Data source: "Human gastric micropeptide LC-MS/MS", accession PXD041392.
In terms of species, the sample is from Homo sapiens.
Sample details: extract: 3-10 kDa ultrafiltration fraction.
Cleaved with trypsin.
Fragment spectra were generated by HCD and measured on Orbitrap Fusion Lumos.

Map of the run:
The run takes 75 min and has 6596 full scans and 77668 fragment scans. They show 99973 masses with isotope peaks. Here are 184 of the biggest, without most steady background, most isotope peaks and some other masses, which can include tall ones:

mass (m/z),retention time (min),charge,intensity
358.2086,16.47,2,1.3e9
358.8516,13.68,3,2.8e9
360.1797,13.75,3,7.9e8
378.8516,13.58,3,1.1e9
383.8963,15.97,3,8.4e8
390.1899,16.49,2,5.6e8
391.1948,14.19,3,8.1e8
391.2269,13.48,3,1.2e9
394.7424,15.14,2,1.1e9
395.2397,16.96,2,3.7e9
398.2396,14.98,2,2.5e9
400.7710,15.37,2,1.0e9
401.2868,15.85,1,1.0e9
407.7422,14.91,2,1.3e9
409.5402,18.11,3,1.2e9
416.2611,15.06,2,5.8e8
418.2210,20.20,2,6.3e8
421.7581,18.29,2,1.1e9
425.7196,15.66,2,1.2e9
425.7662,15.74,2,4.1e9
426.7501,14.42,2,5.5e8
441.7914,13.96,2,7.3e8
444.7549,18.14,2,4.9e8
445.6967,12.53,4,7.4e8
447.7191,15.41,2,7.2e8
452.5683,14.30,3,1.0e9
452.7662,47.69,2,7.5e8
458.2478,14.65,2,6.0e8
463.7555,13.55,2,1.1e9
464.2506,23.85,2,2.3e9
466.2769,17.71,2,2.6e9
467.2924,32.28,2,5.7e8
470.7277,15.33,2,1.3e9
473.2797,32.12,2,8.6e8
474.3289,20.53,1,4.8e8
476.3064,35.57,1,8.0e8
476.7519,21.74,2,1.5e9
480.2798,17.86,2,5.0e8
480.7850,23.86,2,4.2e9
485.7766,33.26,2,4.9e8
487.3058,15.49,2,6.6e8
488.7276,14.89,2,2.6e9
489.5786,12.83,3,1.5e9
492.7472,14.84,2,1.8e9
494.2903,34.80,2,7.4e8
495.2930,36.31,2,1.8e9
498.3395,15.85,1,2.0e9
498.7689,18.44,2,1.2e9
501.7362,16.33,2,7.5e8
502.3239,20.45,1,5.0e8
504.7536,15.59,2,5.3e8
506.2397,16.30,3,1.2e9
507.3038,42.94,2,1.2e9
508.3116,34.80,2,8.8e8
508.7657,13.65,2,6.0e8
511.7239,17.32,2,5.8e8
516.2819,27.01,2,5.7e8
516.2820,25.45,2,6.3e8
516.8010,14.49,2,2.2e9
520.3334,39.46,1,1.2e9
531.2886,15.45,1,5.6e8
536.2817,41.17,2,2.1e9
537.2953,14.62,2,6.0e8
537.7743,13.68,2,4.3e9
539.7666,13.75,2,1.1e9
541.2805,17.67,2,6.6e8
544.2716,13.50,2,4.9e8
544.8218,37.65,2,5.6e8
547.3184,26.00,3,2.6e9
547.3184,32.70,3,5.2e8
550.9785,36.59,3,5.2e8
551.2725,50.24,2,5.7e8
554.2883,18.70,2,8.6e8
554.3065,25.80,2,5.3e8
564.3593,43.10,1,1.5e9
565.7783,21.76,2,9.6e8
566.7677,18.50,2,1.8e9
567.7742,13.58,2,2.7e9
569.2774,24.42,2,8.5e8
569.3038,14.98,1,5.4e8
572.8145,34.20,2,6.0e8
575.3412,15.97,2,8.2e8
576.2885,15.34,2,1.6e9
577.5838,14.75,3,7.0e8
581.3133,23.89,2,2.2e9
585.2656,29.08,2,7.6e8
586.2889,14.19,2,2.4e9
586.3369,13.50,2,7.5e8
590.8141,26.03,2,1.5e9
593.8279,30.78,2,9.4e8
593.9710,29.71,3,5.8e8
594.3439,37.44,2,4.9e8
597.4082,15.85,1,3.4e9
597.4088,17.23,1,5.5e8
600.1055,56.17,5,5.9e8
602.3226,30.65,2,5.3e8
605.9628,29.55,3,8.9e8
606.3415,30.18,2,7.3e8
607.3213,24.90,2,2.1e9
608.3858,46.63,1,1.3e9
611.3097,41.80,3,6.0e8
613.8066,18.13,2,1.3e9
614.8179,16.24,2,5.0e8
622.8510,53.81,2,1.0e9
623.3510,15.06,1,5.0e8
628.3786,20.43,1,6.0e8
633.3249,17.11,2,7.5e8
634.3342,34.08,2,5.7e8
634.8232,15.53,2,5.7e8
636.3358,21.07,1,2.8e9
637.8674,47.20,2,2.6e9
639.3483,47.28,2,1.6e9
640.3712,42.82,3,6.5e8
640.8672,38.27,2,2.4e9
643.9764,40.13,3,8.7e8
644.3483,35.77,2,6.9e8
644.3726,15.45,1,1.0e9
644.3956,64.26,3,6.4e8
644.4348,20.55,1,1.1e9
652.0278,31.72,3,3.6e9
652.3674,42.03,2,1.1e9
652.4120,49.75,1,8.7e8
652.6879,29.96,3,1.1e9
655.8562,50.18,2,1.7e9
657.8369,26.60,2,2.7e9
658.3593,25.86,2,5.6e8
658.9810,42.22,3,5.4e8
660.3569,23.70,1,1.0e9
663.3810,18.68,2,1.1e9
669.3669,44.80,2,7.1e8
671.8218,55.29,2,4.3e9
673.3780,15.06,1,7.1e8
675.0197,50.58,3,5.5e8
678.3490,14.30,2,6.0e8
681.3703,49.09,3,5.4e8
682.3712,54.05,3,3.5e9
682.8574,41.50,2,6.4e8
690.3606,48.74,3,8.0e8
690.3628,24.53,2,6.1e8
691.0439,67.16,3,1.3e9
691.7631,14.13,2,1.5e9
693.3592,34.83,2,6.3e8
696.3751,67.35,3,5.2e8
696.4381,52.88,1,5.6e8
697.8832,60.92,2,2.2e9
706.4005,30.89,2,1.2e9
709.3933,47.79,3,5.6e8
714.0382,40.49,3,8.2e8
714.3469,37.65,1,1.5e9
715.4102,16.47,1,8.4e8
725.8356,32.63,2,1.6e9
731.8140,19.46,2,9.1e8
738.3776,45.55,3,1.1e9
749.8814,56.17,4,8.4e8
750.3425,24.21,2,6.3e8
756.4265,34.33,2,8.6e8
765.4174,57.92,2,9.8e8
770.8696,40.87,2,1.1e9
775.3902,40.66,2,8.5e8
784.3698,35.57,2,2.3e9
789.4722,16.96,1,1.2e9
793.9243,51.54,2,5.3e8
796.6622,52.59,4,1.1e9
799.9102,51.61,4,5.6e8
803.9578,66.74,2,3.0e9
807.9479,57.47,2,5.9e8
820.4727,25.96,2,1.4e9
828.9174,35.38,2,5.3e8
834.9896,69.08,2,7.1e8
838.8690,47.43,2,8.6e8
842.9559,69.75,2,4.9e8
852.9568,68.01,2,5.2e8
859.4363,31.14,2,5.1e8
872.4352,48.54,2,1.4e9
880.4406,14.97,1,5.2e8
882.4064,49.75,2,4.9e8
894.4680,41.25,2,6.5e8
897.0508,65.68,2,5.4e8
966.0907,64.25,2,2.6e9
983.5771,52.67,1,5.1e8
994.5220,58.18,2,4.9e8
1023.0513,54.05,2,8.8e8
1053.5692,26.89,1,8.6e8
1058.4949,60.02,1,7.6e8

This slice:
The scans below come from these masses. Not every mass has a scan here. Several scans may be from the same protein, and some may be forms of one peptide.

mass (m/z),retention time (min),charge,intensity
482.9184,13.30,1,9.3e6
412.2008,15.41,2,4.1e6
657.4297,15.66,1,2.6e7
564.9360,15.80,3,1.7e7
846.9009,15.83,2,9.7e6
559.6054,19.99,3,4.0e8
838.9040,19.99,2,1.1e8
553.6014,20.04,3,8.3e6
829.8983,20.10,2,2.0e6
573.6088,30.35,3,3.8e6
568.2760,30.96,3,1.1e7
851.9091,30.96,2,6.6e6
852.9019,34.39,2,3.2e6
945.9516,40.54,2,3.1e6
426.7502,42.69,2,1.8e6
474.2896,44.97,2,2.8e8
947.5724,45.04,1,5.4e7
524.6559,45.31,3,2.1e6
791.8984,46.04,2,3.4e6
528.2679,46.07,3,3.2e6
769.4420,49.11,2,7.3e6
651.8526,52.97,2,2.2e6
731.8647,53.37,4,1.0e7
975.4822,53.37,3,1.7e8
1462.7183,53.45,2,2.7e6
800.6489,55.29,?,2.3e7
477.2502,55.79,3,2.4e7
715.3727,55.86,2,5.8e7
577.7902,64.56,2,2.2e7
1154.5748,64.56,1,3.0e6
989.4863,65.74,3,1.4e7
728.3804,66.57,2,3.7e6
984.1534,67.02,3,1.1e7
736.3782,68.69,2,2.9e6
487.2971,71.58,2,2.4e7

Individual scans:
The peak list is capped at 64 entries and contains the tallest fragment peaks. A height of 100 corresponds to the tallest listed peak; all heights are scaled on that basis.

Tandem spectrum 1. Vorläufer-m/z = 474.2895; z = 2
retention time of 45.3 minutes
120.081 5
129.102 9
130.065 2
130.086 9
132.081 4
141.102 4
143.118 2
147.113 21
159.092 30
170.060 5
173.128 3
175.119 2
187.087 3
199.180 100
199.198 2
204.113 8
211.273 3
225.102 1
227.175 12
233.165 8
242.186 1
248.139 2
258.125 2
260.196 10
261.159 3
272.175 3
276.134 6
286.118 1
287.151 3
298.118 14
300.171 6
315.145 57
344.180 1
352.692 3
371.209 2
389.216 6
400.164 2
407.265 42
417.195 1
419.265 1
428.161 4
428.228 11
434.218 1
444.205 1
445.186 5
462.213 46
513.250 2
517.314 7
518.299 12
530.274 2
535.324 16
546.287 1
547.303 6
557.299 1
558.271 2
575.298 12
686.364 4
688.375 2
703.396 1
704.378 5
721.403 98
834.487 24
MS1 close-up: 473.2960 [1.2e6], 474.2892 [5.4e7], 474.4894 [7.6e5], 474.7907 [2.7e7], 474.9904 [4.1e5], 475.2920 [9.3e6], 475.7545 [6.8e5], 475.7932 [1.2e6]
Peaks accounted for: y1+ +K = 147.113, y2+ +I = 260.196, y3+ +F = 407.265, y4+ +Q = 535.324, y5+ +W = 721.403, y6+ +I = 834.487, b2+ +II = 227.175, b5+ +WQF = 688.375, y1-H2O+ = 129.102, y1-NH3+ = 130.086, y2-H2O+ = 242.186, y4-H2O+ = 517.314, y4-NH3+ = 518.299, y5-NH3+ = 704.378, y5-NH3++ = 352.692, a2+ = 199.180, internal-FI-CO = 233.165, internal-QF-CO = 248.139, internal-FI = 261.159, internal-IW-CO = 272.175, internal-QF = 276.134, internal-WQ-CO = 287.151, internal-IW = 300.171, internal-WQ = 315.145, internal-QFI = 389.216, internal-IWQ = 428.228, internal-WQF = 462.213, internal-IWQF = 575.298, imm(F) = 120.081, imm(W) = 159.092
Assignment: IIWQFIK, 99%
Protein: Isocitrate dehydrogenase [NADP], mitochondrial (IDH2, P48735)

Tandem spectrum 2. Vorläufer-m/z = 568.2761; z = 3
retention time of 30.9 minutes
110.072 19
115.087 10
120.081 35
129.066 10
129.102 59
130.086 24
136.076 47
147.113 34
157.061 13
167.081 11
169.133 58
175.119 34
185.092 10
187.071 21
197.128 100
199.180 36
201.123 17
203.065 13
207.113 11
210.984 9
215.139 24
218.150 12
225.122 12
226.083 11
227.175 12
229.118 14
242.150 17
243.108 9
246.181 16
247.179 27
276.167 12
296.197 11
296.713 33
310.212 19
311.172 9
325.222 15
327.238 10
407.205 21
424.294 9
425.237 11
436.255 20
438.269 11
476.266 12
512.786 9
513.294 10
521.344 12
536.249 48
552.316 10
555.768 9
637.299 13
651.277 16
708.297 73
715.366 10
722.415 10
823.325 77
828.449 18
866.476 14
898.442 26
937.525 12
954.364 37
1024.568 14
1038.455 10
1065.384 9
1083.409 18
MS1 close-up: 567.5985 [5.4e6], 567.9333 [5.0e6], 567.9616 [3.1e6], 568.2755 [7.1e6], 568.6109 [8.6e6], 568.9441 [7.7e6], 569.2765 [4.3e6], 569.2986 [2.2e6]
Peaks accounted for: y1+ +R = 175.119, y2+ +T = 276.167, y3+ +M = 407.205, y4+ +E = 536.249, y5+ +D = 651.277, y6+ +G = 708.297, y7+ +D = 823.325, y8+ +M = 954.364, y9+ +E = 1083.409, b2+ +[Delta:H(2)C(2)]-VA = 197.128, b3+ +K = 325.222, b5+ +PV = 521.344, a2+ = 169.133, internal-PVV = 296.197, internal-KPVV = 424.294, internal-PVVE = 425.237
Assignment: [Delta:H(2)C(2)]-VAKPVVEMDGDEMTR, 85% or something else, 15%
Protein: Isocitrate dehydrogenase [NADP], mitochondrial (IDH2, P48735)

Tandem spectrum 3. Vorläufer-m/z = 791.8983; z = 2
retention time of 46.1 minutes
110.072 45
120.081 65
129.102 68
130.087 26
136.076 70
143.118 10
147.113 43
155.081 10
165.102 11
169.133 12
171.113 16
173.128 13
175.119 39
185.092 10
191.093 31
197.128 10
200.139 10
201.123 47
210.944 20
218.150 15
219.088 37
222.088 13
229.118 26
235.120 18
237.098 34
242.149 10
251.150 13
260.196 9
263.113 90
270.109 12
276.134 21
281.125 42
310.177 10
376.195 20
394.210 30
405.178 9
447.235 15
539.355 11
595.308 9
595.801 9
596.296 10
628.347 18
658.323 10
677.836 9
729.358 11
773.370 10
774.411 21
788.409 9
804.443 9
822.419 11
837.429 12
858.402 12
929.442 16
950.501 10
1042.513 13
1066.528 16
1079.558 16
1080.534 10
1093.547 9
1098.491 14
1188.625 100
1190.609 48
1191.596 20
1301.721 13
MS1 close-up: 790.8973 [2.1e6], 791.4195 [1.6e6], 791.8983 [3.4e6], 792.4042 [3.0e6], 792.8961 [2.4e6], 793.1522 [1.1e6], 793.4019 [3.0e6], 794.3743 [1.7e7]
Peaks accounted for: y1+ +K = 147.113, y2+ +Y = 310.177, y3+ +H = 447.235, y6+ +FDK = 837.429, y7+ +I = 950.501, y8+ +E = 1079.558, y10++ +FQ = 677.836, b2+ +DI = 229.118, y1-H2O+ = 129.102, y1-NH3+ = 130.087, y9-H2O++ = 595.308, y9-NH3++ = 595.801, b6-NH3+ = 729.358, a2+ = 201.123, internal-FQE = 405.178, imm(H) = 110.072, imm(F) = 120.081, imm(Y) = 136.076
Assignment: DIFQEIFDKHYK, 99%
Protein: Isocitrate dehydrogenase [NADP], mitochondrial (IDH2, P48735)

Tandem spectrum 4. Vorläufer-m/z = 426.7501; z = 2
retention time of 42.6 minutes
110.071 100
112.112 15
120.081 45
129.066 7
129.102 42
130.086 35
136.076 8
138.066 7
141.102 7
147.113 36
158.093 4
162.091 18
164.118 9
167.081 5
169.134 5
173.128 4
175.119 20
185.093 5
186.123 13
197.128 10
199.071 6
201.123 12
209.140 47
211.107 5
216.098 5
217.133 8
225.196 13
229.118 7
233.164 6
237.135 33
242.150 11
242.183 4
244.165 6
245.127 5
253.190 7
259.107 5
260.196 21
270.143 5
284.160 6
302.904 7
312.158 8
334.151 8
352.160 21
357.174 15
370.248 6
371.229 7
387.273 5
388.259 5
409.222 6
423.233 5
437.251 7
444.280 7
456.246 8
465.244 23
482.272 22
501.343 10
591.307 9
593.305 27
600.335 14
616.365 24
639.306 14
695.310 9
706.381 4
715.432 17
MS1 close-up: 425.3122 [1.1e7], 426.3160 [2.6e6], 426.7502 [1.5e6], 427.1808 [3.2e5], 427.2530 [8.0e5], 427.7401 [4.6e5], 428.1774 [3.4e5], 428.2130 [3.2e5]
Peaks accounted for: y1+ +K = 147.113, y2+ +L = 260.196, y3+ +Q = 388.259, y4+ +I = 501.343, y5+ +D = 616.365, y6+ +V = 715.432, b2+ +HV = 237.135, b3+ +D = 352.160, b4+ +I = 465.244, b5+ +Q = 593.305, b6+ +L = 706.381, y1-H2O+ = 129.102, y1-NH3+ = 130.086, y2-H2O+ = 242.183, y3-NH3+ = 371.229, b3-H2O+ = 334.151, a2+ = 209.140, a4+ = 437.251, internal-DI-CO = 201.123, internal-DI = 229.118, internal-IQ = 242.150, internal-DIQ = 357.174, internal-VDIQ = 456.246, imm(H) = 110.071
Assignment: HVDIQLK, 99%
Protein: Isocitrate dehydrogenase [NADP], mitochondrial (IDH2, P48735)

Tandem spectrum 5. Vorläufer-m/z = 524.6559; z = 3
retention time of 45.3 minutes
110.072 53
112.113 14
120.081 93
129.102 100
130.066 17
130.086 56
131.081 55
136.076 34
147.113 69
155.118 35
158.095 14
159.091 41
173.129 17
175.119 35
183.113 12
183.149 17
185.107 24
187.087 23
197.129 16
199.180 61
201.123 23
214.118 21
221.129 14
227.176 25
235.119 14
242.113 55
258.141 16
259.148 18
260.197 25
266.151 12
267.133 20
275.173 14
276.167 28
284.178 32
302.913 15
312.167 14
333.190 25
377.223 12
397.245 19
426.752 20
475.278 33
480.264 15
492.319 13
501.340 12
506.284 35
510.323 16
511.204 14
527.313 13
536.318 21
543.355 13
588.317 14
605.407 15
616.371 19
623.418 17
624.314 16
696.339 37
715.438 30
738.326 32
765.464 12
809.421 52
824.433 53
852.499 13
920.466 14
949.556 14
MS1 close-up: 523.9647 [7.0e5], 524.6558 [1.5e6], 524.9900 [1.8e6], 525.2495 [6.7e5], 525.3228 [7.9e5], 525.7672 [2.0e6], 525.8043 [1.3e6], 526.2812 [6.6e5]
Relative to scan 4, the neutral mass is about 719.46 Da heavier. Shared peaks include scan 4's y1+, y2+, y4+, y5+ and y6+.
Peaks accounted for: y1+ +K = 147.113, y2+ +L = 260.197, y4+ +IQ = 501.340, y5+ +D = 616.371, y6+ +V = 715.438, y7+ +H = 852.499, y7++ = 426.752, y8+ +P = 949.556, y8++ = 475.278, b3+ +[Delta:H(2)C(2)]-EKL = 397.245, b4+ +I = 510.323, b5+ +L = 623.418, b9++ = 536.318, y1-H2O+ = 129.102, y1-NH3+ = 130.086, b2-H2O+ = 266.151, b2-NH3+ = 267.133, b4-H2O+ = 492.319, b5-H2O+ = 605.407, b9-H2O++ = 527.313, imm(H) = 110.072
Assignment: [Delta:H(2)C(2)]-EKLILPHVDIQLK, 85% or something else, 15%
Protein: Isocitrate dehydrogenase [NADP], mitochondrial (IDH2, P48735)

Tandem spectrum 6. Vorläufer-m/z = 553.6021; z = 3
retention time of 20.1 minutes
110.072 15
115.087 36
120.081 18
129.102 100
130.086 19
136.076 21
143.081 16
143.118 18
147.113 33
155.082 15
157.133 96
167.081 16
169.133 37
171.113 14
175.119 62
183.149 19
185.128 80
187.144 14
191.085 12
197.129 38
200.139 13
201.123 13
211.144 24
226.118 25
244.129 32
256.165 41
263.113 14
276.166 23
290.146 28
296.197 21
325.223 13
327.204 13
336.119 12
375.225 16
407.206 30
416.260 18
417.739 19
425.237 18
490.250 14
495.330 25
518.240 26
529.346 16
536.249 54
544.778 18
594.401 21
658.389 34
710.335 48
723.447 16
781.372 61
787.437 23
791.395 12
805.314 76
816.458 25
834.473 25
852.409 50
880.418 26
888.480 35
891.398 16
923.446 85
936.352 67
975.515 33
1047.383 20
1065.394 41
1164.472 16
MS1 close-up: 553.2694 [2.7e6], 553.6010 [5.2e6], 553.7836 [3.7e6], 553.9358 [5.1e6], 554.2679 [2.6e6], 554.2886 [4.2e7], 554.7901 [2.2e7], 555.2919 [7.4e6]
Peaks accounted for: y1+ +R = 175.119, y2+ +T = 276.166, y3+ +M = 407.206, y4+ +E = 536.249, y7+ +DGD[Dehydrated] = 805.314, y8+ +M = 936.352, y9+ +E = 1065.394, y10+ +V = 1164.472, b2+ +VA = 171.113, b5+ +KPV = 495.330, b6+ +V = 594.401, b7+ +E = 723.447, y4-H2O+ = 518.240, y9-H2O+ = 1047.383, a2+ = 143.118, internal-PVV = 296.197, internal-KPV = 325.223, internal-PVVE = 425.237
Assignment: VAKPVVEMDGD[Dehydrated]EMTR, 45% or VAKPVVEMD[Dehydrated]GDEMTR, 45% or something else, 10%
Protein: Isocitrate dehydrogenase [NADP], mitochondrial (IDH2, P48735)

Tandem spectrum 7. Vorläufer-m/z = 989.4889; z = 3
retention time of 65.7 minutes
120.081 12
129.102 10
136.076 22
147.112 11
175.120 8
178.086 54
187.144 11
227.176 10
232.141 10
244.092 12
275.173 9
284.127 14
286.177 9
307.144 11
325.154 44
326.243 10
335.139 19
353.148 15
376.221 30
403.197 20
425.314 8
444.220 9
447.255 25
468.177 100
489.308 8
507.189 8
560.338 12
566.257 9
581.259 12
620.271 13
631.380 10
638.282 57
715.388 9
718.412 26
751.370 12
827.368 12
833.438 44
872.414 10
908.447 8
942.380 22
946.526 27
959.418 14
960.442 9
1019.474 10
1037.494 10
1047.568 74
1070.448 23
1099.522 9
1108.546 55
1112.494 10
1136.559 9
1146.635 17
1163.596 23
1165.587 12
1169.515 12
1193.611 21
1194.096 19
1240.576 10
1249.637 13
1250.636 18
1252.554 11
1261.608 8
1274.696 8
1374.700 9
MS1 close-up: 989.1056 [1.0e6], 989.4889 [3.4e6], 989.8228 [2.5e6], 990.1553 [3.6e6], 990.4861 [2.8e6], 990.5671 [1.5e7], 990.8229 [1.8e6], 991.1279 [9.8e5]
Peaks accounted for: y1+ +K = 147.112, y2+ +Q = 275.173, y3+ +T = 376.221, y4+ +A = 447.255, y5+ +L = 560.338, y6+ +A = 631.380, y7+ +S = 718.412, y8+ +D = 833.438, y9+ +I = 946.526, y10+ +T = 1047.568, y11+ +V = 1146.635, y12+ +Q = 1274.696, y20++ = 1108.546, y22++ +GL = 1193.611, b2+ +[Acetyl]-YF = 353.148, b3+ +D = 468.177, b4+ +L = 581.259, b5+ +G = 638.282, b6+ +L = 751.370, b16++ = 960.442, y1-H2O+ = 129.102, y20-H2O++ = 1099.522, b2-H2O+ = 335.139, b5-H2O+ = 620.271, a1+ = 178.086, a2+ = 325.154, internal-DQ = 244.092, internal-LAT = 286.177, imm(F) = 120.081, imm(Y) = 136.076
Assignment: [Acetyl]-YFDLGLPNRDQTDDQVTIDSALATQK, 85% or something else, 15%
Protein: Isocitrate dehydrogenase [NADP], mitochondrial (IDH2, P48735)

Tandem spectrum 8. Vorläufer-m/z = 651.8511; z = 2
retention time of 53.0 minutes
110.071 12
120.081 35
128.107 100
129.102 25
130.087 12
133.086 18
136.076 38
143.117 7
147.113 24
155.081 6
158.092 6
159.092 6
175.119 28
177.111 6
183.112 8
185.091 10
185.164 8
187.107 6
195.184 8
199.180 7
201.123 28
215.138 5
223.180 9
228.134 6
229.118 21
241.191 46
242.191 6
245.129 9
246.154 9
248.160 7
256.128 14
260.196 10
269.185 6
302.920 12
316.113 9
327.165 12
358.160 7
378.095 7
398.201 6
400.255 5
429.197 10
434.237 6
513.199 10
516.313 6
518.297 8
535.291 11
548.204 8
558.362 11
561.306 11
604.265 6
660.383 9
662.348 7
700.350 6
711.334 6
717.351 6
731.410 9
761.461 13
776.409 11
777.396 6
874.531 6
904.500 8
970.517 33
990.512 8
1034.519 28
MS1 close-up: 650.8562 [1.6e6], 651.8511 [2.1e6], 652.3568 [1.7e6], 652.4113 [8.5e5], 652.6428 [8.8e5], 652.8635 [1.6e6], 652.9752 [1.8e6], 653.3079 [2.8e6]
Peaks accounted for: y1+ +K = 147.113, y2+ +L = 260.196, y5+ +AQV = 558.362, y9+ = 1034.519, b2+ +[Acetyl]-LI = 269.185, y1-H2O+ = 129.102, y1-NH3+ = 130.087, y9-CH4SO+ = 970.517, a1+ = 128.107, a2+ = 241.191, internal-DDM[Oxidation] = 378.095
Assignment: [Acetyl]-LIDDM[Oxidation]VAQVLK, 35% or something else, 65%
Protein: Isocitrate dehydrogenase [NADP], mitochondrial (IDH2, P48735), if the peptide is right

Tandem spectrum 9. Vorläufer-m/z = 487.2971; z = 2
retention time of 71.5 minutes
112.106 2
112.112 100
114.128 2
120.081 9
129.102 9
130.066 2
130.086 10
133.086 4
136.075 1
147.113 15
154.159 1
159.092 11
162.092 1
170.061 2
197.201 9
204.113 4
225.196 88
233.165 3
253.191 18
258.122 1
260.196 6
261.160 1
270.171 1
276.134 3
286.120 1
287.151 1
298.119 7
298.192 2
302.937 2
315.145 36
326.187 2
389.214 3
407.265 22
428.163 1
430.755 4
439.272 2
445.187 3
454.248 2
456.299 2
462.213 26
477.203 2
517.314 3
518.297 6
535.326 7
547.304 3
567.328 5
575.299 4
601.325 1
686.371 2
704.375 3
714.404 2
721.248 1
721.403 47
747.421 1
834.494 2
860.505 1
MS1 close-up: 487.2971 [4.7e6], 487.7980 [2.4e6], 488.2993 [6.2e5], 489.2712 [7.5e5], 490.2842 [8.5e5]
Against scan 1, the neutral mass is about 26.02 Da heavier. Recurring here: scan 1's y1+, y2+, y3+, y4+, y5+ and y6+. Moved by the same mass: scan 1's b2+ to 253.191, b5+ to 714.404.
Peaks accounted for: y1+ +K = 147.113, y2+ +I = 260.196, y3+ +F = 407.265, y4+ +Q = 535.326, y5+ +W = 721.403, y6+ +I = 834.494, b2+ +[Delta:H(2)C(2)]-II = 253.191, b3+ +W = 439.272, b4+ +Q = 567.328, b5+ +F = 714.404, y1-H2O+ = 129.102, y1-NH3+ = 130.086, y4-H2O+ = 517.314, y4-NH3+ = 518.297, y5-NH3+ = 704.375, a1+ = 112.112, a2+ = 225.196, internal-FI-CO = 233.165, internal-FI = 261.160, internal-QF = 276.134, internal-WQ-CO = 287.151, internal-WQ = 315.145, internal-WQF = 462.213, internal-IWQF = 575.299, imm(F) = 120.081, imm(W) = 159.092
Assignment: [Delta:H(2)C(2)]-IIWQFIK, 75% or something else, 25%
Protein: Isocitrate dehydrogenase [NADP], mitochondrial (IDH2, P48735), if the peptide is right

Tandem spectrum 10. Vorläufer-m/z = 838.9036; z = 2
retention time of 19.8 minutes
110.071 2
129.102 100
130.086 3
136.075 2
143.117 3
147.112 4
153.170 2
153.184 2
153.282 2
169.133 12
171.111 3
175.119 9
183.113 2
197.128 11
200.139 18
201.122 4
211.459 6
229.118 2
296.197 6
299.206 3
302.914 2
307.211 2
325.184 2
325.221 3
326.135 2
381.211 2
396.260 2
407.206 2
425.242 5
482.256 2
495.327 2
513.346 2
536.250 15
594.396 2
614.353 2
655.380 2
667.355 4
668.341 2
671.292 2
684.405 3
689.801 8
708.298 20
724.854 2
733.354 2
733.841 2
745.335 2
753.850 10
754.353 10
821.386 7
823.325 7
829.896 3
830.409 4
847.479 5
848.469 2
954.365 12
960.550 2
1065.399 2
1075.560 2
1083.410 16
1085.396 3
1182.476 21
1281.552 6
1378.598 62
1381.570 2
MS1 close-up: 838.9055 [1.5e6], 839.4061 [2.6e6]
Compared with scan 2, the neutral mass is about 26.01 Da lighter. Shared peaks include that scan's y1+, y3+, y4+, y6+, y7+, y8+ and y9+. Shifted by that mass: scan 2's b2+ to 171.111, b3+ to 299.206, b5+ to 495.327.
Peaks accounted for: y1+ +R = 175.119, y3+ +MT = 407.206, y4+ +E = 536.250, y6+ +GD = 708.298, y7+ +D = 823.325, y8+ +M = 954.365, y9+ +E = 1083.410, y10+ +V = 1182.476, y11+ +V = 1281.552, y12+ +P = 1378.598, y12++ = 689.801, y13++ +K = 753.850, b2+ +VA = 171.111, b3+ +K = 299.206, b4+ +P = 396.260, b5+ +V = 495.327, b6+ +V = 594.396, y9-H2O+ = 1065.399, y13-NH3++ = 745.335, a2+ = 143.117, parent-H2O++ = 829.896, internal-PV-CO = 169.133, internal-PV = 197.128, internal-AK = 200.139, internal-VE-CO = 201.122, internal-VE = 229.118, internal-PVV = 296.197, internal-KPV = 325.221, internal-PVVE = 425.242, y13++ isotope = 754.353
Assignment: VAKPVVEMDGDEMTR, 99%
Protein: Isocitrate dehydrogenase [NADP], mitochondrial (IDH2, P48735)

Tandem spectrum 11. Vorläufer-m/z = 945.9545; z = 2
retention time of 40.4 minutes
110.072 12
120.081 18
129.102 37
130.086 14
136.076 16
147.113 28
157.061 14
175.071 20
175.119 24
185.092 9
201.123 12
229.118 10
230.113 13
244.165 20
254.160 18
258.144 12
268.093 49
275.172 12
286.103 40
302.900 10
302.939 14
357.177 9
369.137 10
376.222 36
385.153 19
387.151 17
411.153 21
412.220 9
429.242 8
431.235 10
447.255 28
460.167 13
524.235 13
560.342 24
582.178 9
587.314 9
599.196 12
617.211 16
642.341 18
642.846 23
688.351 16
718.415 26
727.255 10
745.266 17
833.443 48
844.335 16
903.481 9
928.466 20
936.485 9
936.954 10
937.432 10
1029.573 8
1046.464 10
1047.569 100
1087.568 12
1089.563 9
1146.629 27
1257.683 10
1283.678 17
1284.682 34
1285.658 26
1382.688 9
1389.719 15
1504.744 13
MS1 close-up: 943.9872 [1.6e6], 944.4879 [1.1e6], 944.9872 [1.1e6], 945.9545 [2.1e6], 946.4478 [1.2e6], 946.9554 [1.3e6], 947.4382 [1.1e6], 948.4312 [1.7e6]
Compared with scan 7, this peptide measures about 1075.55 Da lighter. The peaks in common include that scan's y2+, y3+, y4+, y5+, y7+, y8+, y10+ and y11+.
Peaks accounted for: y1+ +K = 147.113, y2+ +Q = 275.172, y3+ +T = 376.222, y4+ +A = 447.255, y5+ +L = 560.342, y7+ +SA = 718.415, y8+ +D = 833.443, y10+ +TI = 1047.569, y11+ +V = 1146.629, y13+ +DQ = 1389.719, y14+ +D = 1504.744, b2+ +[Acetyl]-DQ = 286.103, b3+ +T = 387.151, b5+ +DD = 617.211, b6+ +Q = 745.266, b7+ +V = 844.335, y1-H2O+ = 129.102, y1-NH3+ = 130.086, y2-NH3+ = 258.144, y4-H2O+ = 429.242, y10-H2O+ = 1029.573, y12-NH3+ = 1257.683, b2-H2O+ = 268.093, b3-H2O+ = 369.137, b5-H2O+ = 599.196, b6-H2O+ = 727.255, parent-H2O++ = 936.954, parent-NH3++ = 937.432, internal-VT = 201.123, internal-ID = 229.118, internal-QT = 230.113, internal-QTDD = 460.167
Assignment: [Acetyl]-DQTDDQVTIDSALATQK, 85% or something else, 15%
Protein: Isocitrate dehydrogenase [NADP], mitochondrial (IDH2, P48735)

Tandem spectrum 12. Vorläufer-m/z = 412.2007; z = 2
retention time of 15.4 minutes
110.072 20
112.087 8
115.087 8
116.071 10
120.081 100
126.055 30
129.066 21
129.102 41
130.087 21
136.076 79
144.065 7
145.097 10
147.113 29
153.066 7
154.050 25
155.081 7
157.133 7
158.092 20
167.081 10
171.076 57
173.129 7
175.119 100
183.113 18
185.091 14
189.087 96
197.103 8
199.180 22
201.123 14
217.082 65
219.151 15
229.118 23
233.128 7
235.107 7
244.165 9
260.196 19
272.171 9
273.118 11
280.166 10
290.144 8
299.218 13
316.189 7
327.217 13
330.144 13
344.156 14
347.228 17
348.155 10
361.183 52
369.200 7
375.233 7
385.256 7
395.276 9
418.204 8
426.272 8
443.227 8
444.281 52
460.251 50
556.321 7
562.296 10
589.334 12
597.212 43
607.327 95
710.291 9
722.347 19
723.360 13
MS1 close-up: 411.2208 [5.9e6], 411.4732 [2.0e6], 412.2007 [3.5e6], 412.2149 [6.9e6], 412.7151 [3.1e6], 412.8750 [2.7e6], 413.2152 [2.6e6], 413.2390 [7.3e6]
Peaks accounted for: y1+ +R = 175.119, y2+ +D = 290.144, y3+ +A = 361.183, y4+ +V = 460.251, y6+ +DF = 722.347, b2+ +TD = 217.082, y1-NH3+ = 158.092, y2-NH3+ = 273.118, y3-NH3+ = 344.156, y4-NH3+ = 443.227, a2+ = 189.087, imm(R-NH3) = 112.087, imm(F) = 120.081
Assignment: TDFVADR, 99%
Protein: Isocitrate dehydrogenase [NADP], mitochondrial (IDH2, P48735)

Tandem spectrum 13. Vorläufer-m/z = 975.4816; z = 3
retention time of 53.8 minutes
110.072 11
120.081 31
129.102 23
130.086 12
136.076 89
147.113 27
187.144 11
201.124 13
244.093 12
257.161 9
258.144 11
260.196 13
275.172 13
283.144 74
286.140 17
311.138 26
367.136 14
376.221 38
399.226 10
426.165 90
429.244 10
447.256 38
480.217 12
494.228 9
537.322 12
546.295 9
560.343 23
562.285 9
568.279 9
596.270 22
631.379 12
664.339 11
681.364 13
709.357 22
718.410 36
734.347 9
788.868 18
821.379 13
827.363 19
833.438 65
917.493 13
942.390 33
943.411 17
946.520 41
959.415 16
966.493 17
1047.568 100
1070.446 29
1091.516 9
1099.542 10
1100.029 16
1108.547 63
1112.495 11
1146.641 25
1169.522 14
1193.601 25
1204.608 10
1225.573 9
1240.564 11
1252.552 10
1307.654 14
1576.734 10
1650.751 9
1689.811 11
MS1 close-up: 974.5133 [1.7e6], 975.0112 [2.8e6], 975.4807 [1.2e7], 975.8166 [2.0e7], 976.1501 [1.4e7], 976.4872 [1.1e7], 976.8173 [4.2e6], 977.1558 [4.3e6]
Relative to scan 7, this peptide measures about 42.02 Da lighter. The peaks in common include that scan's y6+, y7+, y8+, y9+, y10+, y11+, y20++ and y22++. Shifted by that mass: that scan's b3+ to 426.165, b5+ to 596.270, b6+ to 709.357.
Peaks accounted for: y1+ +K = 147.113, y2+ +Q = 275.172, y3+ +T = 376.221, y4+ +A = 447.256, y5+ +L = 560.343, y6+ +A = 631.379, y7+ +S = 718.410, y8+ +D = 833.438, y9+ +I = 946.520, y10+ +T = 1047.568, y11+ +V = 1146.641, y20++ = 1108.547, y22++ +GL = 1193.601, y24++ +DL = 1307.654, b2+ +YF = 311.138, b3+ +D = 426.165, b5+ +LG = 596.270, b6+ +L = 709.357, b14+ = 1650.751, y1-H2O+ = 129.102, y1-NH3+ = 130.086, y2-H2O+ = 257.161, y2-NH3+ = 258.144, y4-H2O+ = 429.244, y20-H2O++ = 1099.542, y20-NH3++ = 1100.029, a2+ = 283.144, a5+ = 568.279, a6+ = 681.364, internal-VT = 201.124, internal-DQ = 244.093, internal-DLG = 286.140, internal-DLGL = 399.226, imm(F) = 120.081, imm(Y) = 136.076
Assignment: YFDLGLPNRDQTDDQVTIDSALATQK, 99%
Protein: Isocitrate dehydrogenase [NADP], mitochondrial (IDH2, P48735)

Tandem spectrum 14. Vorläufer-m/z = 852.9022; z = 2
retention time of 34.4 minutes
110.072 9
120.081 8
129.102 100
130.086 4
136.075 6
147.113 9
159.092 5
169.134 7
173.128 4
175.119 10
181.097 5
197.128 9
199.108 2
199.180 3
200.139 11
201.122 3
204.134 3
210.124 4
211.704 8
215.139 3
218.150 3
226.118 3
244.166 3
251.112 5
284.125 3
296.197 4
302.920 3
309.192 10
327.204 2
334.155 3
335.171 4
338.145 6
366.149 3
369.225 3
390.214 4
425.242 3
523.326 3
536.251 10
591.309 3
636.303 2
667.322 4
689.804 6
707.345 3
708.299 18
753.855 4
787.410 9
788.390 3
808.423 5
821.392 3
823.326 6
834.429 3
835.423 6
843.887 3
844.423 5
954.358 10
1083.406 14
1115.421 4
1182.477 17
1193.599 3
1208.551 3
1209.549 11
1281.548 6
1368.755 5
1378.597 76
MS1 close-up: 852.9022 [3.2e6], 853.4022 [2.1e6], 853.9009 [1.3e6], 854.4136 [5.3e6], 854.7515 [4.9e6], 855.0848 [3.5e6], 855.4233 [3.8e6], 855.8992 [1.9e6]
Compared with scan 10, the neutral mass is about 28.00 Da heavier. The peaks in common include scan 10's y7+, y8+, y9+, y10+, y11+, y12+, y12++ and y13++. Moved by the same mass: scan 10's b2+ to 199.108, b3+ to 327.204, b5+ to 523.326.
Peaks accounted for: y1+ +R = 175.119, y4+ +EMT = 536.251, y6+ +GD = 708.299, y7+ +D = 823.326, y8+ +M = 954.358, y9+ +E = 1083.406, y10+ +V = 1182.477, y11+ +V = 1281.548, y12+ +P = 1378.597, y12++ = 689.804, y13++ +K = 753.855, b2+ +[Formyl]-VA = 199.108, b3+ +K = 327.204, b5+ +PV = 523.326, b2-H2O+ = 181.097, b3-H2O+ = 309.192, internal-PVV = 296.197, internal-PVVE = 425.242
Assignment: [Formyl]-VAKPVVEMDGDEMTR, 75% or something else, 25%
Protein: Isocitrate dehydrogenase [NADP], mitochondrial (IDH2, P48735), if the peptide is right

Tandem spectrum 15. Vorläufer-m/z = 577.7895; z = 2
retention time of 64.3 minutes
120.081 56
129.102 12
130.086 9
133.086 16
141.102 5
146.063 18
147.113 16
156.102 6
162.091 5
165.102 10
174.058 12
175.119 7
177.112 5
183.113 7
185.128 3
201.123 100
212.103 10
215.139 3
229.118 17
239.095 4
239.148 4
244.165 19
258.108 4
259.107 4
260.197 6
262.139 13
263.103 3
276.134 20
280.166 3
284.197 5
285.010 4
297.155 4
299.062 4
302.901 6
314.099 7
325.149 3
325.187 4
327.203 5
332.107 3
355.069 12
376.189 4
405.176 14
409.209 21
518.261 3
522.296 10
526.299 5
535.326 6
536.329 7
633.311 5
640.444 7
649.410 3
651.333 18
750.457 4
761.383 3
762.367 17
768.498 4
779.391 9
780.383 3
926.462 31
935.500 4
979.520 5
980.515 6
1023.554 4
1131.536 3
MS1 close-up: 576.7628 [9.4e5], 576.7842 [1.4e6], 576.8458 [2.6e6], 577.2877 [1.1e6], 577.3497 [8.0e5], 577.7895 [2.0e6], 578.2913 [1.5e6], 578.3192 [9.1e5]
Compared with scan 3, the neutral mass is about 428.22 Da lighter. Shared peaks include scan 3's b2+ and y1+. Shifted by that mass: that scan's y6+ to 409.209 (y3+ here), y7+ to 522.296 (y4+ here), y8+ to 651.333 (y5+ here).
Peaks accounted for: y1+ +K = 147.113, y2+ +D = 262.139, y3+ +F = 409.209, y4+ +I = 522.296, y5+ +E = 651.333, y6+ +Q = 779.391, y7+ +F = 926.462, b2+ +DI = 229.118, b3+ +F = 376.189, y1-H2O+ = 129.102, y1-NH3+ = 130.086, y6-H2O+ = 761.383, y6-NH3+ = 762.367, a2+ = 201.123, internal-QE = 258.108, internal-FD = 263.103, internal-FQ = 276.134, internal-FQE = 405.176, internal-IFQE = 518.261, imm(F) = 120.081
Assignment: DIFQEIFDK, 99%
Protein: Isocitrate dehydrogenase [NADP], mitochondrial (IDH2, P48735)

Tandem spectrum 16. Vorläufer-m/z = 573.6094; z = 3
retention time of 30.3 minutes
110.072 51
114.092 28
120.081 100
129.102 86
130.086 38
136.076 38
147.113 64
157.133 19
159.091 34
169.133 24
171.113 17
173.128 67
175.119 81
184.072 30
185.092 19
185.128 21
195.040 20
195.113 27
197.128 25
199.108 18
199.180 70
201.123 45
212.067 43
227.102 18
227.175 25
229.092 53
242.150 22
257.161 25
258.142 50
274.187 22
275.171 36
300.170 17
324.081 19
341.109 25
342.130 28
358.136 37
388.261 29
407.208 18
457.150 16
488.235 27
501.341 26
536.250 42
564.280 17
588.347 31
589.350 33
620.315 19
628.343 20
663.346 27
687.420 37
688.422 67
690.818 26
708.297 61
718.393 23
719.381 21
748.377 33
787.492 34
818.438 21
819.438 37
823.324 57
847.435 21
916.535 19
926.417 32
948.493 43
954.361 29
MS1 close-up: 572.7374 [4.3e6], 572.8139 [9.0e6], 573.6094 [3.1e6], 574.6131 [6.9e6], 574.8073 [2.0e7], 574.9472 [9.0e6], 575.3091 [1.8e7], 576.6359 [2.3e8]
Against scan 10, this peptide measures about 42.01 Da heavier. Recurring here: that scan's y1+, y3+, y4+, y6+, y7+ and y8+.
Peaks accounted for: y1+ +R = 175.119, y3+ +MT = 407.208, y4+ +E = 536.250, y6+ +GD = 708.297, y7+ +D = 823.324, y8+ +M = 954.361, b3++ +[Acetyl]-VAK = 171.113, b2-H2O+ = 195.113, a1+ = 114.092, a2+ = 185.128
Assignment: [Acetyl]-VAKPVVEMDGDEMTR, 60% or something else, 40%
Protein: Isocitrate dehydrogenase [NADP], mitochondrial (IDH2, P48735), if the peptide is right

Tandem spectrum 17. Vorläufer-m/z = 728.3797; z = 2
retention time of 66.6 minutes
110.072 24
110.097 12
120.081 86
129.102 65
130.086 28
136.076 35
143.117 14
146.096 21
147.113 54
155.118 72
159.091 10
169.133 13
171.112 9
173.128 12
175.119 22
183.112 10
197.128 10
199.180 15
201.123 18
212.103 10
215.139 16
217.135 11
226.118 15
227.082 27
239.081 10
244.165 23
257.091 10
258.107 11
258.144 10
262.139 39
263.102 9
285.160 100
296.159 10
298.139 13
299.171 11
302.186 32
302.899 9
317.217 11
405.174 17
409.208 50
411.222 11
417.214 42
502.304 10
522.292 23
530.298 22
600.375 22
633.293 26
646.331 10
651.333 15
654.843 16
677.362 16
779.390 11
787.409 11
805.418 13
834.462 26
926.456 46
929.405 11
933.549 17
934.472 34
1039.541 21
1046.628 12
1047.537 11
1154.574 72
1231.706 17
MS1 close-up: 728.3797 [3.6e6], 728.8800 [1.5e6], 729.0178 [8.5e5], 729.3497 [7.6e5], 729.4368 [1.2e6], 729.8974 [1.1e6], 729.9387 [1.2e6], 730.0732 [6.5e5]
Compared with scan 15, the neutral mass is about 301.18 Da heavier. The peaks in common include that scan's y1+, y2+, y3+, y4+, y5+, y6+ and y7+. Shifted by that mass: that scan's b2+ to 530.298 (b4+ here), b3+ to 677.362 (b5+ here).
Peaks accounted for: y1+ +K = 147.113, y2+ +D = 262.139, y3+ +F = 409.208, y4+ +I = 522.292, y5+ +E = 651.333, y6+ +Q = 779.390, y7+ +F = 926.456, y8+ +I = 1039.541, y9+ +D = 1154.574, b2+ +[Delta:H(2)C(2)]-FK = 302.186, b3+ +D = 417.214, b4+ +I = 530.298, b5+ +F = 677.362, b6+ +Q = 805.418, b7+ +E = 934.472, b8+ +I = 1047.537, y1-H2O+ = 129.102, y1-NH3+ = 130.086, b2-NH3+ = 285.160, b6-H2O+ = 787.409, b10-H2O++ = 646.331, a1+ = 146.096, a4+ = 502.304, internal-QE = 258.107, internal-FD = 263.102, internal-FQE = 405.174, imm(F) = 120.081
Assignment: [Delta:H(2)C(2)]-FKDIFQEIFDK, 90%
Protein: Isocitrate dehydrogenase [NADP], mitochondrial (IDH2, P48735)

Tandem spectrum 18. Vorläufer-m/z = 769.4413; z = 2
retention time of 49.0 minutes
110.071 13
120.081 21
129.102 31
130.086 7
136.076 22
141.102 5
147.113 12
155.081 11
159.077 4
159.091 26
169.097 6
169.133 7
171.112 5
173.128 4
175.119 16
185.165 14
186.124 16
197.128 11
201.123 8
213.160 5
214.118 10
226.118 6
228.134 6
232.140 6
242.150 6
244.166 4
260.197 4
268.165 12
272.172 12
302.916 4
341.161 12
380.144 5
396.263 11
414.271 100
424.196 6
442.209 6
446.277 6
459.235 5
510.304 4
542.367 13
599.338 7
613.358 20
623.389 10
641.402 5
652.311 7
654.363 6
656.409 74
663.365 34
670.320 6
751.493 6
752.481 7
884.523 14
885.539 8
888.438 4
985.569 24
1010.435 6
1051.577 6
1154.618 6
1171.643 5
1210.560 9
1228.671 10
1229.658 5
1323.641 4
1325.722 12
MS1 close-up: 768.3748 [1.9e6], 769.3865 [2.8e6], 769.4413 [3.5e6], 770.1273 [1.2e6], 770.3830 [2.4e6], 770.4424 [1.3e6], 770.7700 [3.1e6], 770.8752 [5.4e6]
Peaks accounted for: y1+ +R = 175.119, y2+ +G = 232.140, y4+ +TI = 446.277, y6+ +PI = 656.409, y7+ +K[Succinyl] = 884.523, y8+ +T = 985.569, y9+ +W = 1171.643, y10+ +G = 1228.671, y11+ +P = 1325.722, y11++ = 663.365, b2+ +LV = 213.160, b6+ = 654.363, y9-NH3+ = 1154.618, a2+ = 185.165, internal-PGW = 341.161, internal-PGWT = 442.209, internal-PGWTK[Succinyl] = 670.320, imm(W) = 159.091
Assignment: LVPGWTK[Succinyl]PITIGR, 90%
Protein: Isocitrate dehydrogenase [NADP], mitochondrial (IDH2, P48735)

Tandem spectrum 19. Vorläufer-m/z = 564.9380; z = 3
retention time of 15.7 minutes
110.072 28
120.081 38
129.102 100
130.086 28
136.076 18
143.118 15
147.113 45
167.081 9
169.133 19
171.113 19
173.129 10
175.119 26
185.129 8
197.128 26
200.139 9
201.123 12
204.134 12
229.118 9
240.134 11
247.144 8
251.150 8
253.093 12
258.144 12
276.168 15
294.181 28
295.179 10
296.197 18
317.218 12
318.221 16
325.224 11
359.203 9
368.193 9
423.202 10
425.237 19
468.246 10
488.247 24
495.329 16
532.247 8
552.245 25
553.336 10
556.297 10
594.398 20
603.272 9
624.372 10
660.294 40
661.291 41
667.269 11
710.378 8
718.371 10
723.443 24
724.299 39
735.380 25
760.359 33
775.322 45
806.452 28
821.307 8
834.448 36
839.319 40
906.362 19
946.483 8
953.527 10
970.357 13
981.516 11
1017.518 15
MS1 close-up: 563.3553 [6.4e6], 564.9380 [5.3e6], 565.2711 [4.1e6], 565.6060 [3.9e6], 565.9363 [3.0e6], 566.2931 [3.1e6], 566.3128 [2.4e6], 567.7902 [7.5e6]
Against scan 10, this peptide measures about 16.00 Da heavier. Recurring here: scan 10's b2+, b5+, b6+ and y1+. Shifted by that mass: scan 10's y3+ to 423.202, y4+ to 552.245, y6+ to 724.299, y7+ to 839.319, y8+ to 970.357.
Peaks accounted for: y1+ +R = 175.119, y2+ +T = 276.168, y3+ +M[Oxidation] = 423.202, y4+ +E = 552.245, y5+ +D = 667.269, y6+ +G = 724.299, y7+ +D = 839.319, y8+ +M = 970.357, b2+ +VA = 171.113, b5+ +KPV = 495.329, b6+ +V = 594.398, b7+ +E = 723.443, y3-CH4SO+ = 359.203, y4-CH4SO+ = 488.247, y5-CH4SO+ = 603.272, y6-CH4SO+ = 660.294, y7-CH4SO+ = 775.322, y7-H2O+ = 821.307, y8-CH4SO+ = 906.362, a2+ = 143.118, internal-PVV = 296.197, internal-KPV = 325.224, internal-PVVE = 425.237
Assignment: VAKPVVEMDGDEM[Oxidation]TR, 99%
Protein: Isocitrate dehydrogenase [NADP], mitochondrial (IDH2, P48735)

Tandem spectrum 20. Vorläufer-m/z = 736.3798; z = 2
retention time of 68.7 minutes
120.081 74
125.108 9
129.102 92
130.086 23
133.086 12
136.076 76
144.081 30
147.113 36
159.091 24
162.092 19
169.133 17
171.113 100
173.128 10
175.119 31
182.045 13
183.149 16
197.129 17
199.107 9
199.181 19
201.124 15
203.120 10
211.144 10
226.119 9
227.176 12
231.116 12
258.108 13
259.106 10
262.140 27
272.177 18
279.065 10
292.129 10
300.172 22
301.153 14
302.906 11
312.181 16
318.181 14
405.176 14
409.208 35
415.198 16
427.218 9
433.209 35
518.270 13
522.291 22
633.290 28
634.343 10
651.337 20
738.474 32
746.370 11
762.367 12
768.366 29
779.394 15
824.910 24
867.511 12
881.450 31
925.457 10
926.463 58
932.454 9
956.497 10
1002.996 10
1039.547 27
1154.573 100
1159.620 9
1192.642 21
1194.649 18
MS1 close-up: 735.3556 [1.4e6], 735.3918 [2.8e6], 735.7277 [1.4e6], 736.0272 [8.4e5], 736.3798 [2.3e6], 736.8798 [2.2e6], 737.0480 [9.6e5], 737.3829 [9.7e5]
Relative to scan 17, the neutral mass is about 16.00 Da heavier. Shared peaks include scan 17's y2+, y3+, y4+, y5+, y6+, y7+, y8+ and y9+. Shifted by that mass: scan 17's b2+ to 318.181, b3+ to 433.209.
Peaks accounted for: y1+ +K = 147.113, y2+ +D = 262.140, y3+ +F = 409.208, y4+ +I = 522.291, y5+ +E = 651.337, y6+ +Q = 779.394, y7+ +F = 926.463, y8+ +I = 1039.547, y9+ +D = 1154.573, b2+ +[Acetyl]-FK = 318.181, b3+ +D = 433.209, y1-H2O+ = 129.102, y1-NH3+ = 130.086, y6-NH3+ = 762.367, b2-H2O+ = 300.172, b2-NH3+ = 301.153, b3-H2O+ = 415.198, b7-H2O+ = 932.454, a1+ = 162.092, internal-FQE = 405.176, imm(F) = 120.081
Assignment: [Acetyl]-FKDIFQEIFDK, 85% or something else, 15%
Protein: Isocitrate dehydrogenase [NADP], mitochondrial (IDH2, P48735)

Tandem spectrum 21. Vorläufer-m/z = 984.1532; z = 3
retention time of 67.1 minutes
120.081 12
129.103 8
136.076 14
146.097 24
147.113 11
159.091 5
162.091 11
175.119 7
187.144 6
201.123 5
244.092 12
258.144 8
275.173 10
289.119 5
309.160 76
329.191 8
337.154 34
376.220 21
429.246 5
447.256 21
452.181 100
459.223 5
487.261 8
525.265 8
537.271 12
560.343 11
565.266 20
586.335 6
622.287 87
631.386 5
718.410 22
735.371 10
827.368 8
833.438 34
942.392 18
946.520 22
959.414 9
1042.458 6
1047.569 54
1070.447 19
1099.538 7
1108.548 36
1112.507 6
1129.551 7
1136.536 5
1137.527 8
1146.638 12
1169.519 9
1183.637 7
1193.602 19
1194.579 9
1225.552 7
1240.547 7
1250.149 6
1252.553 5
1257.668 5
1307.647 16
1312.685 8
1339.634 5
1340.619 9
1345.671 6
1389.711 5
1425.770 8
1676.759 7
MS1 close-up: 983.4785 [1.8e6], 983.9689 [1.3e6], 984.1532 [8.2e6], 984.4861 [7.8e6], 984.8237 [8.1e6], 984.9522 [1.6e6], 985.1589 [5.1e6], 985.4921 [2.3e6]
Relative to scan 13, the neutral mass is about 26.01 Da heavier. Recurring here: that scan's y7+, y8+, y9+, y10+, y11+, y20++, y22++ and y24++. Shifted by that mass: that scan's b2+ to 337.154, b3+ to 452.181, b5+ to 622.287, b6+ to 735.371, b14+ to 1676.759.
Peaks accounted for: y1+ +K = 147.113, y2+ +Q = 275.173, y3+ +T = 376.220, y4+ +A = 447.256, y5+ +L = 560.343, y6+ +A = 631.386, y7+ +S = 718.410, y8+ +D = 833.438, y9+ +I = 946.520, y10+ +T = 1047.569, y11+ +V = 1146.638, y13+ +DQ = 1389.711, y20++ = 1108.548, y22++ +GL = 1193.602, y23++ +L = 1250.149, y24++ +D = 1307.647, b2+ +[Delta:H(2)C(2)]-YF = 337.154, b3+ +D = 452.181, b4+ +L = 565.266, b5+ +G = 622.287, b6+ +L = 735.371, b11+ = 1345.671, b14+ +TDD = 1676.759, y1-H2O+ = 129.103, y2-NH3+ = 258.144, y4-H2O+ = 429.246, y12-NH3+ = 1257.668, y20-H2O++ = 1099.538, a1+ = 162.091, a2+ = 309.160, a4+ = 537.271, internal-VT = 201.123, internal-DQ = 244.092, imm(F) = 120.081, imm(Y) = 136.076
Assignment: [Delta:H(2)C(2)]-YFDLGLPNRDQTDDQVTIDSALATQK, 90%
Protein: Isocitrate dehydrogenase [NADP], mitochondrial (IDH2, P48735)

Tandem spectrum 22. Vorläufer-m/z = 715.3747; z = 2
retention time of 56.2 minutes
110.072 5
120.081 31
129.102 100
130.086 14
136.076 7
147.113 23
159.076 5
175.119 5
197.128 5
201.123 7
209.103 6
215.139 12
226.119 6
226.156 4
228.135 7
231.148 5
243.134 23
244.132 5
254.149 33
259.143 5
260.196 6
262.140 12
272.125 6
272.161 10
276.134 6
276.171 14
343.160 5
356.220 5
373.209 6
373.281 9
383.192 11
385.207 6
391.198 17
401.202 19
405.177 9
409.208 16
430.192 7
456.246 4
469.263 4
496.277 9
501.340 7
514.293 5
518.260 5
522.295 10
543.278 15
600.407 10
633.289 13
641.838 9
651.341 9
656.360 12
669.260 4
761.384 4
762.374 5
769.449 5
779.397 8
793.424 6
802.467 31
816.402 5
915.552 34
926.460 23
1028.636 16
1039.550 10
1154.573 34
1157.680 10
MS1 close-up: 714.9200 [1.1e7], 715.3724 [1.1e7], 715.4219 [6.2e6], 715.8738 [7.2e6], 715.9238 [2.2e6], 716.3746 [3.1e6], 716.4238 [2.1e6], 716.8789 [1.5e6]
Compared with scan 17, this peptide measures about 26.01 Da lighter. Shared peaks include scan 17's y1+, y2+, y3+, y4+, y7+, y8+ and y9+. Moved by the same mass: that scan's b2+ to 276.171, b3+ to 391.198.
Peaks accounted for: y1+ +K = 147.113, y2+ +D = 262.140, y3+ +F = 409.208, y4+ +I = 522.295, y7+ +FQE = 926.460, y8+ +I = 1039.550, y9+ +D = 1154.573, y10++ +K = 641.838, b2+ +FK = 276.171, b3+ +D = 391.198, y1-H2O+ = 129.102, y1-NH3+ = 130.086, y2-H2O+ = 244.132, b2-NH3+ = 259.143, internal-FQE = 405.177, internal-IFQE = 518.260, imm(F) = 120.081
Assignment: FKDIFQEIFDK, 99%
Protein: Isocitrate dehydrogenase [NADP], mitochondrial (IDH2, P48735)

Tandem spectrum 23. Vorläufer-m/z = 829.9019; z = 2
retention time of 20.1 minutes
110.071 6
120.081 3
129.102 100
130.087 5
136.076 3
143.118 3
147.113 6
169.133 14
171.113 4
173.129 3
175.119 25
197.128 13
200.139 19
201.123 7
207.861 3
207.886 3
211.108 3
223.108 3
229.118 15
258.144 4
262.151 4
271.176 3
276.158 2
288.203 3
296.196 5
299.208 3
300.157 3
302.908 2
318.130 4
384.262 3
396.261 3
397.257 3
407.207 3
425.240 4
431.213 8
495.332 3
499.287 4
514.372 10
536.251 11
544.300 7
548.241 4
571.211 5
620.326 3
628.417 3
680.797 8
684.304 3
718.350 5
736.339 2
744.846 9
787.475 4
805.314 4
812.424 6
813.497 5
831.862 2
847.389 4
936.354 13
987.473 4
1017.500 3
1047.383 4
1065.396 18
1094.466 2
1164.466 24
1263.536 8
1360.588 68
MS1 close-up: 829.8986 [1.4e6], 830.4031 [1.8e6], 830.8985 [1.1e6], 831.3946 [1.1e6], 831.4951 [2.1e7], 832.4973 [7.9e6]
Peaks accounted for: y1+ +R = 175.119, y3+ +MT = 407.207, y4+ +E = 536.251, y7+ +D[Dehydrated]GD = 805.314, y8+ +M = 936.354, y9+ +E = 1065.396, y10+ +V = 1164.466, y11+ +V = 1263.536, y12+ +P = 1360.588, y12++ = 680.797, y13++ +K = 744.846, b2+ +VA = 171.113, b3+ +K = 299.208, b4+ +P = 396.261, b5+ +V = 495.332, y9-H2O+ = 1047.383, a2+ = 143.118, internal-PVV = 296.196, internal-PVVE = 425.240
Assignment: VAKPVVEMD[Dehydrated]GDEMTR, 45% or VAKPVVEMDGD[Dehydrated]EMTR, 45%
Protein: Isocitrate dehydrogenase [NADP], mitochondrial (IDH2, P48735)

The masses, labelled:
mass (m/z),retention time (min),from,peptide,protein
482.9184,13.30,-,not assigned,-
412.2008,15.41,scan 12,TDFVADR,IDH2
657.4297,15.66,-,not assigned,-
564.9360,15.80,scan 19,VAKPVVEMDGDEM[Oxidation]TR,IDH2
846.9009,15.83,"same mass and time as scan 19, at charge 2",VAKPVVEMDGDEM[Oxidation]TR,IDH2
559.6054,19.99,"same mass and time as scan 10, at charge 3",VAKPVVEMDGDEMTR,IDH2
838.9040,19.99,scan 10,VAKPVVEMDGDEMTR,IDH2
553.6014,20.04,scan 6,VAKPVVEMDGD[Dehydrated]EMTR (site uncertain),IDH2
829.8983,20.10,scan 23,VAKPVVEMD[Dehydrated]GDEMTR (site uncertain),IDH2
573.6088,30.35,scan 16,[Acetyl]-VAKPVVEMDGDEMTR (uncertain),"IDH2, if the peptide is right"
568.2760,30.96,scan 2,[Delta:H(2)C(2)]-VAKPVVEMDGDEMTR,IDH2
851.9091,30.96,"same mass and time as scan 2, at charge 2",[Delta:H(2)C(2)]-VAKPVVEMDGDEMTR,IDH2
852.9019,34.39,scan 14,[Formyl]-VAKPVVEMDGDEMTR (uncertain),"IDH2, if the peptide is right"
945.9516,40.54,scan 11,[Acetyl]-DQTDDQVTIDSALATQK,IDH2
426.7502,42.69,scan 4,HVDIQLK,IDH2
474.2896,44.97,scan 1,IIWQFIK,IDH2
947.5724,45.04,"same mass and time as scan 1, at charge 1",IIWQFIK,IDH2
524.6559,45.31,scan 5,[Delta:H(2)C(2)]-EKLILPHVDIQLK,IDH2
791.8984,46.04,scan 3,DIFQEIFDKHYK,IDH2
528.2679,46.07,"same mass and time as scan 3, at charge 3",DIFQEIFDKHYK,IDH2
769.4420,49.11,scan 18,LVPGWTK[Succinyl]PITIGR,IDH2
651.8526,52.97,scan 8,[Acetyl]-LIDDM[Oxidation]VAQVLK (only a guess),"IDH2, if the peptide is right"
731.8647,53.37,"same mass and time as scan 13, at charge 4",YFDLGLPNRDQTDDQVTIDSALATQK,IDH2
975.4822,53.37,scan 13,YFDLGLPNRDQTDDQVTIDSALATQK,IDH2
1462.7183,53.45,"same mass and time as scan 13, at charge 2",YFDLGLPNRDQTDDQVTIDSALATQK,IDH2
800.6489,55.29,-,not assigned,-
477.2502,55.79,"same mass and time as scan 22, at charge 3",FKDIFQEIFDK,IDH2
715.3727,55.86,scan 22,FKDIFQEIFDK,IDH2
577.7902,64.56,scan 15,DIFQEIFDK,IDH2
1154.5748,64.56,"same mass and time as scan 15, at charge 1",DIFQEIFDK,IDH2
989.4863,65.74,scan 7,[Acetyl]-YFDLGLPNRDQTDDQVTIDSALATQK,IDH2
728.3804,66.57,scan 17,[Delta:H(2)C(2)]-FKDIFQEIFDK,IDH2
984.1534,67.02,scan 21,[Delta:H(2)C(2)]-YFDLGLPNRDQTDDQVTIDSALATQK,IDH2
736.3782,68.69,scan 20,[Acetyl]-FKDIFQEIFDK,IDH2
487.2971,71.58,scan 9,[Delta:H(2)C(2)]-IIWQFIK (uncertain),"IDH2, if the peptide is right"

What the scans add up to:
- Scans 1, 2, 3, 4, 5, 6, 7, 10, 11, 12, 13, 15, 17, 18, 19, 20, 21, 22 and 23: 11 peptides of Isocitrate dehydrogenase [NADP], mitochondrial (IDH2, P48735). These scans cover residues 46-106, 160-172, 182-188 and 262-275 of its 452 residues. Scans 8, 9, 14 and 16 may belong here too.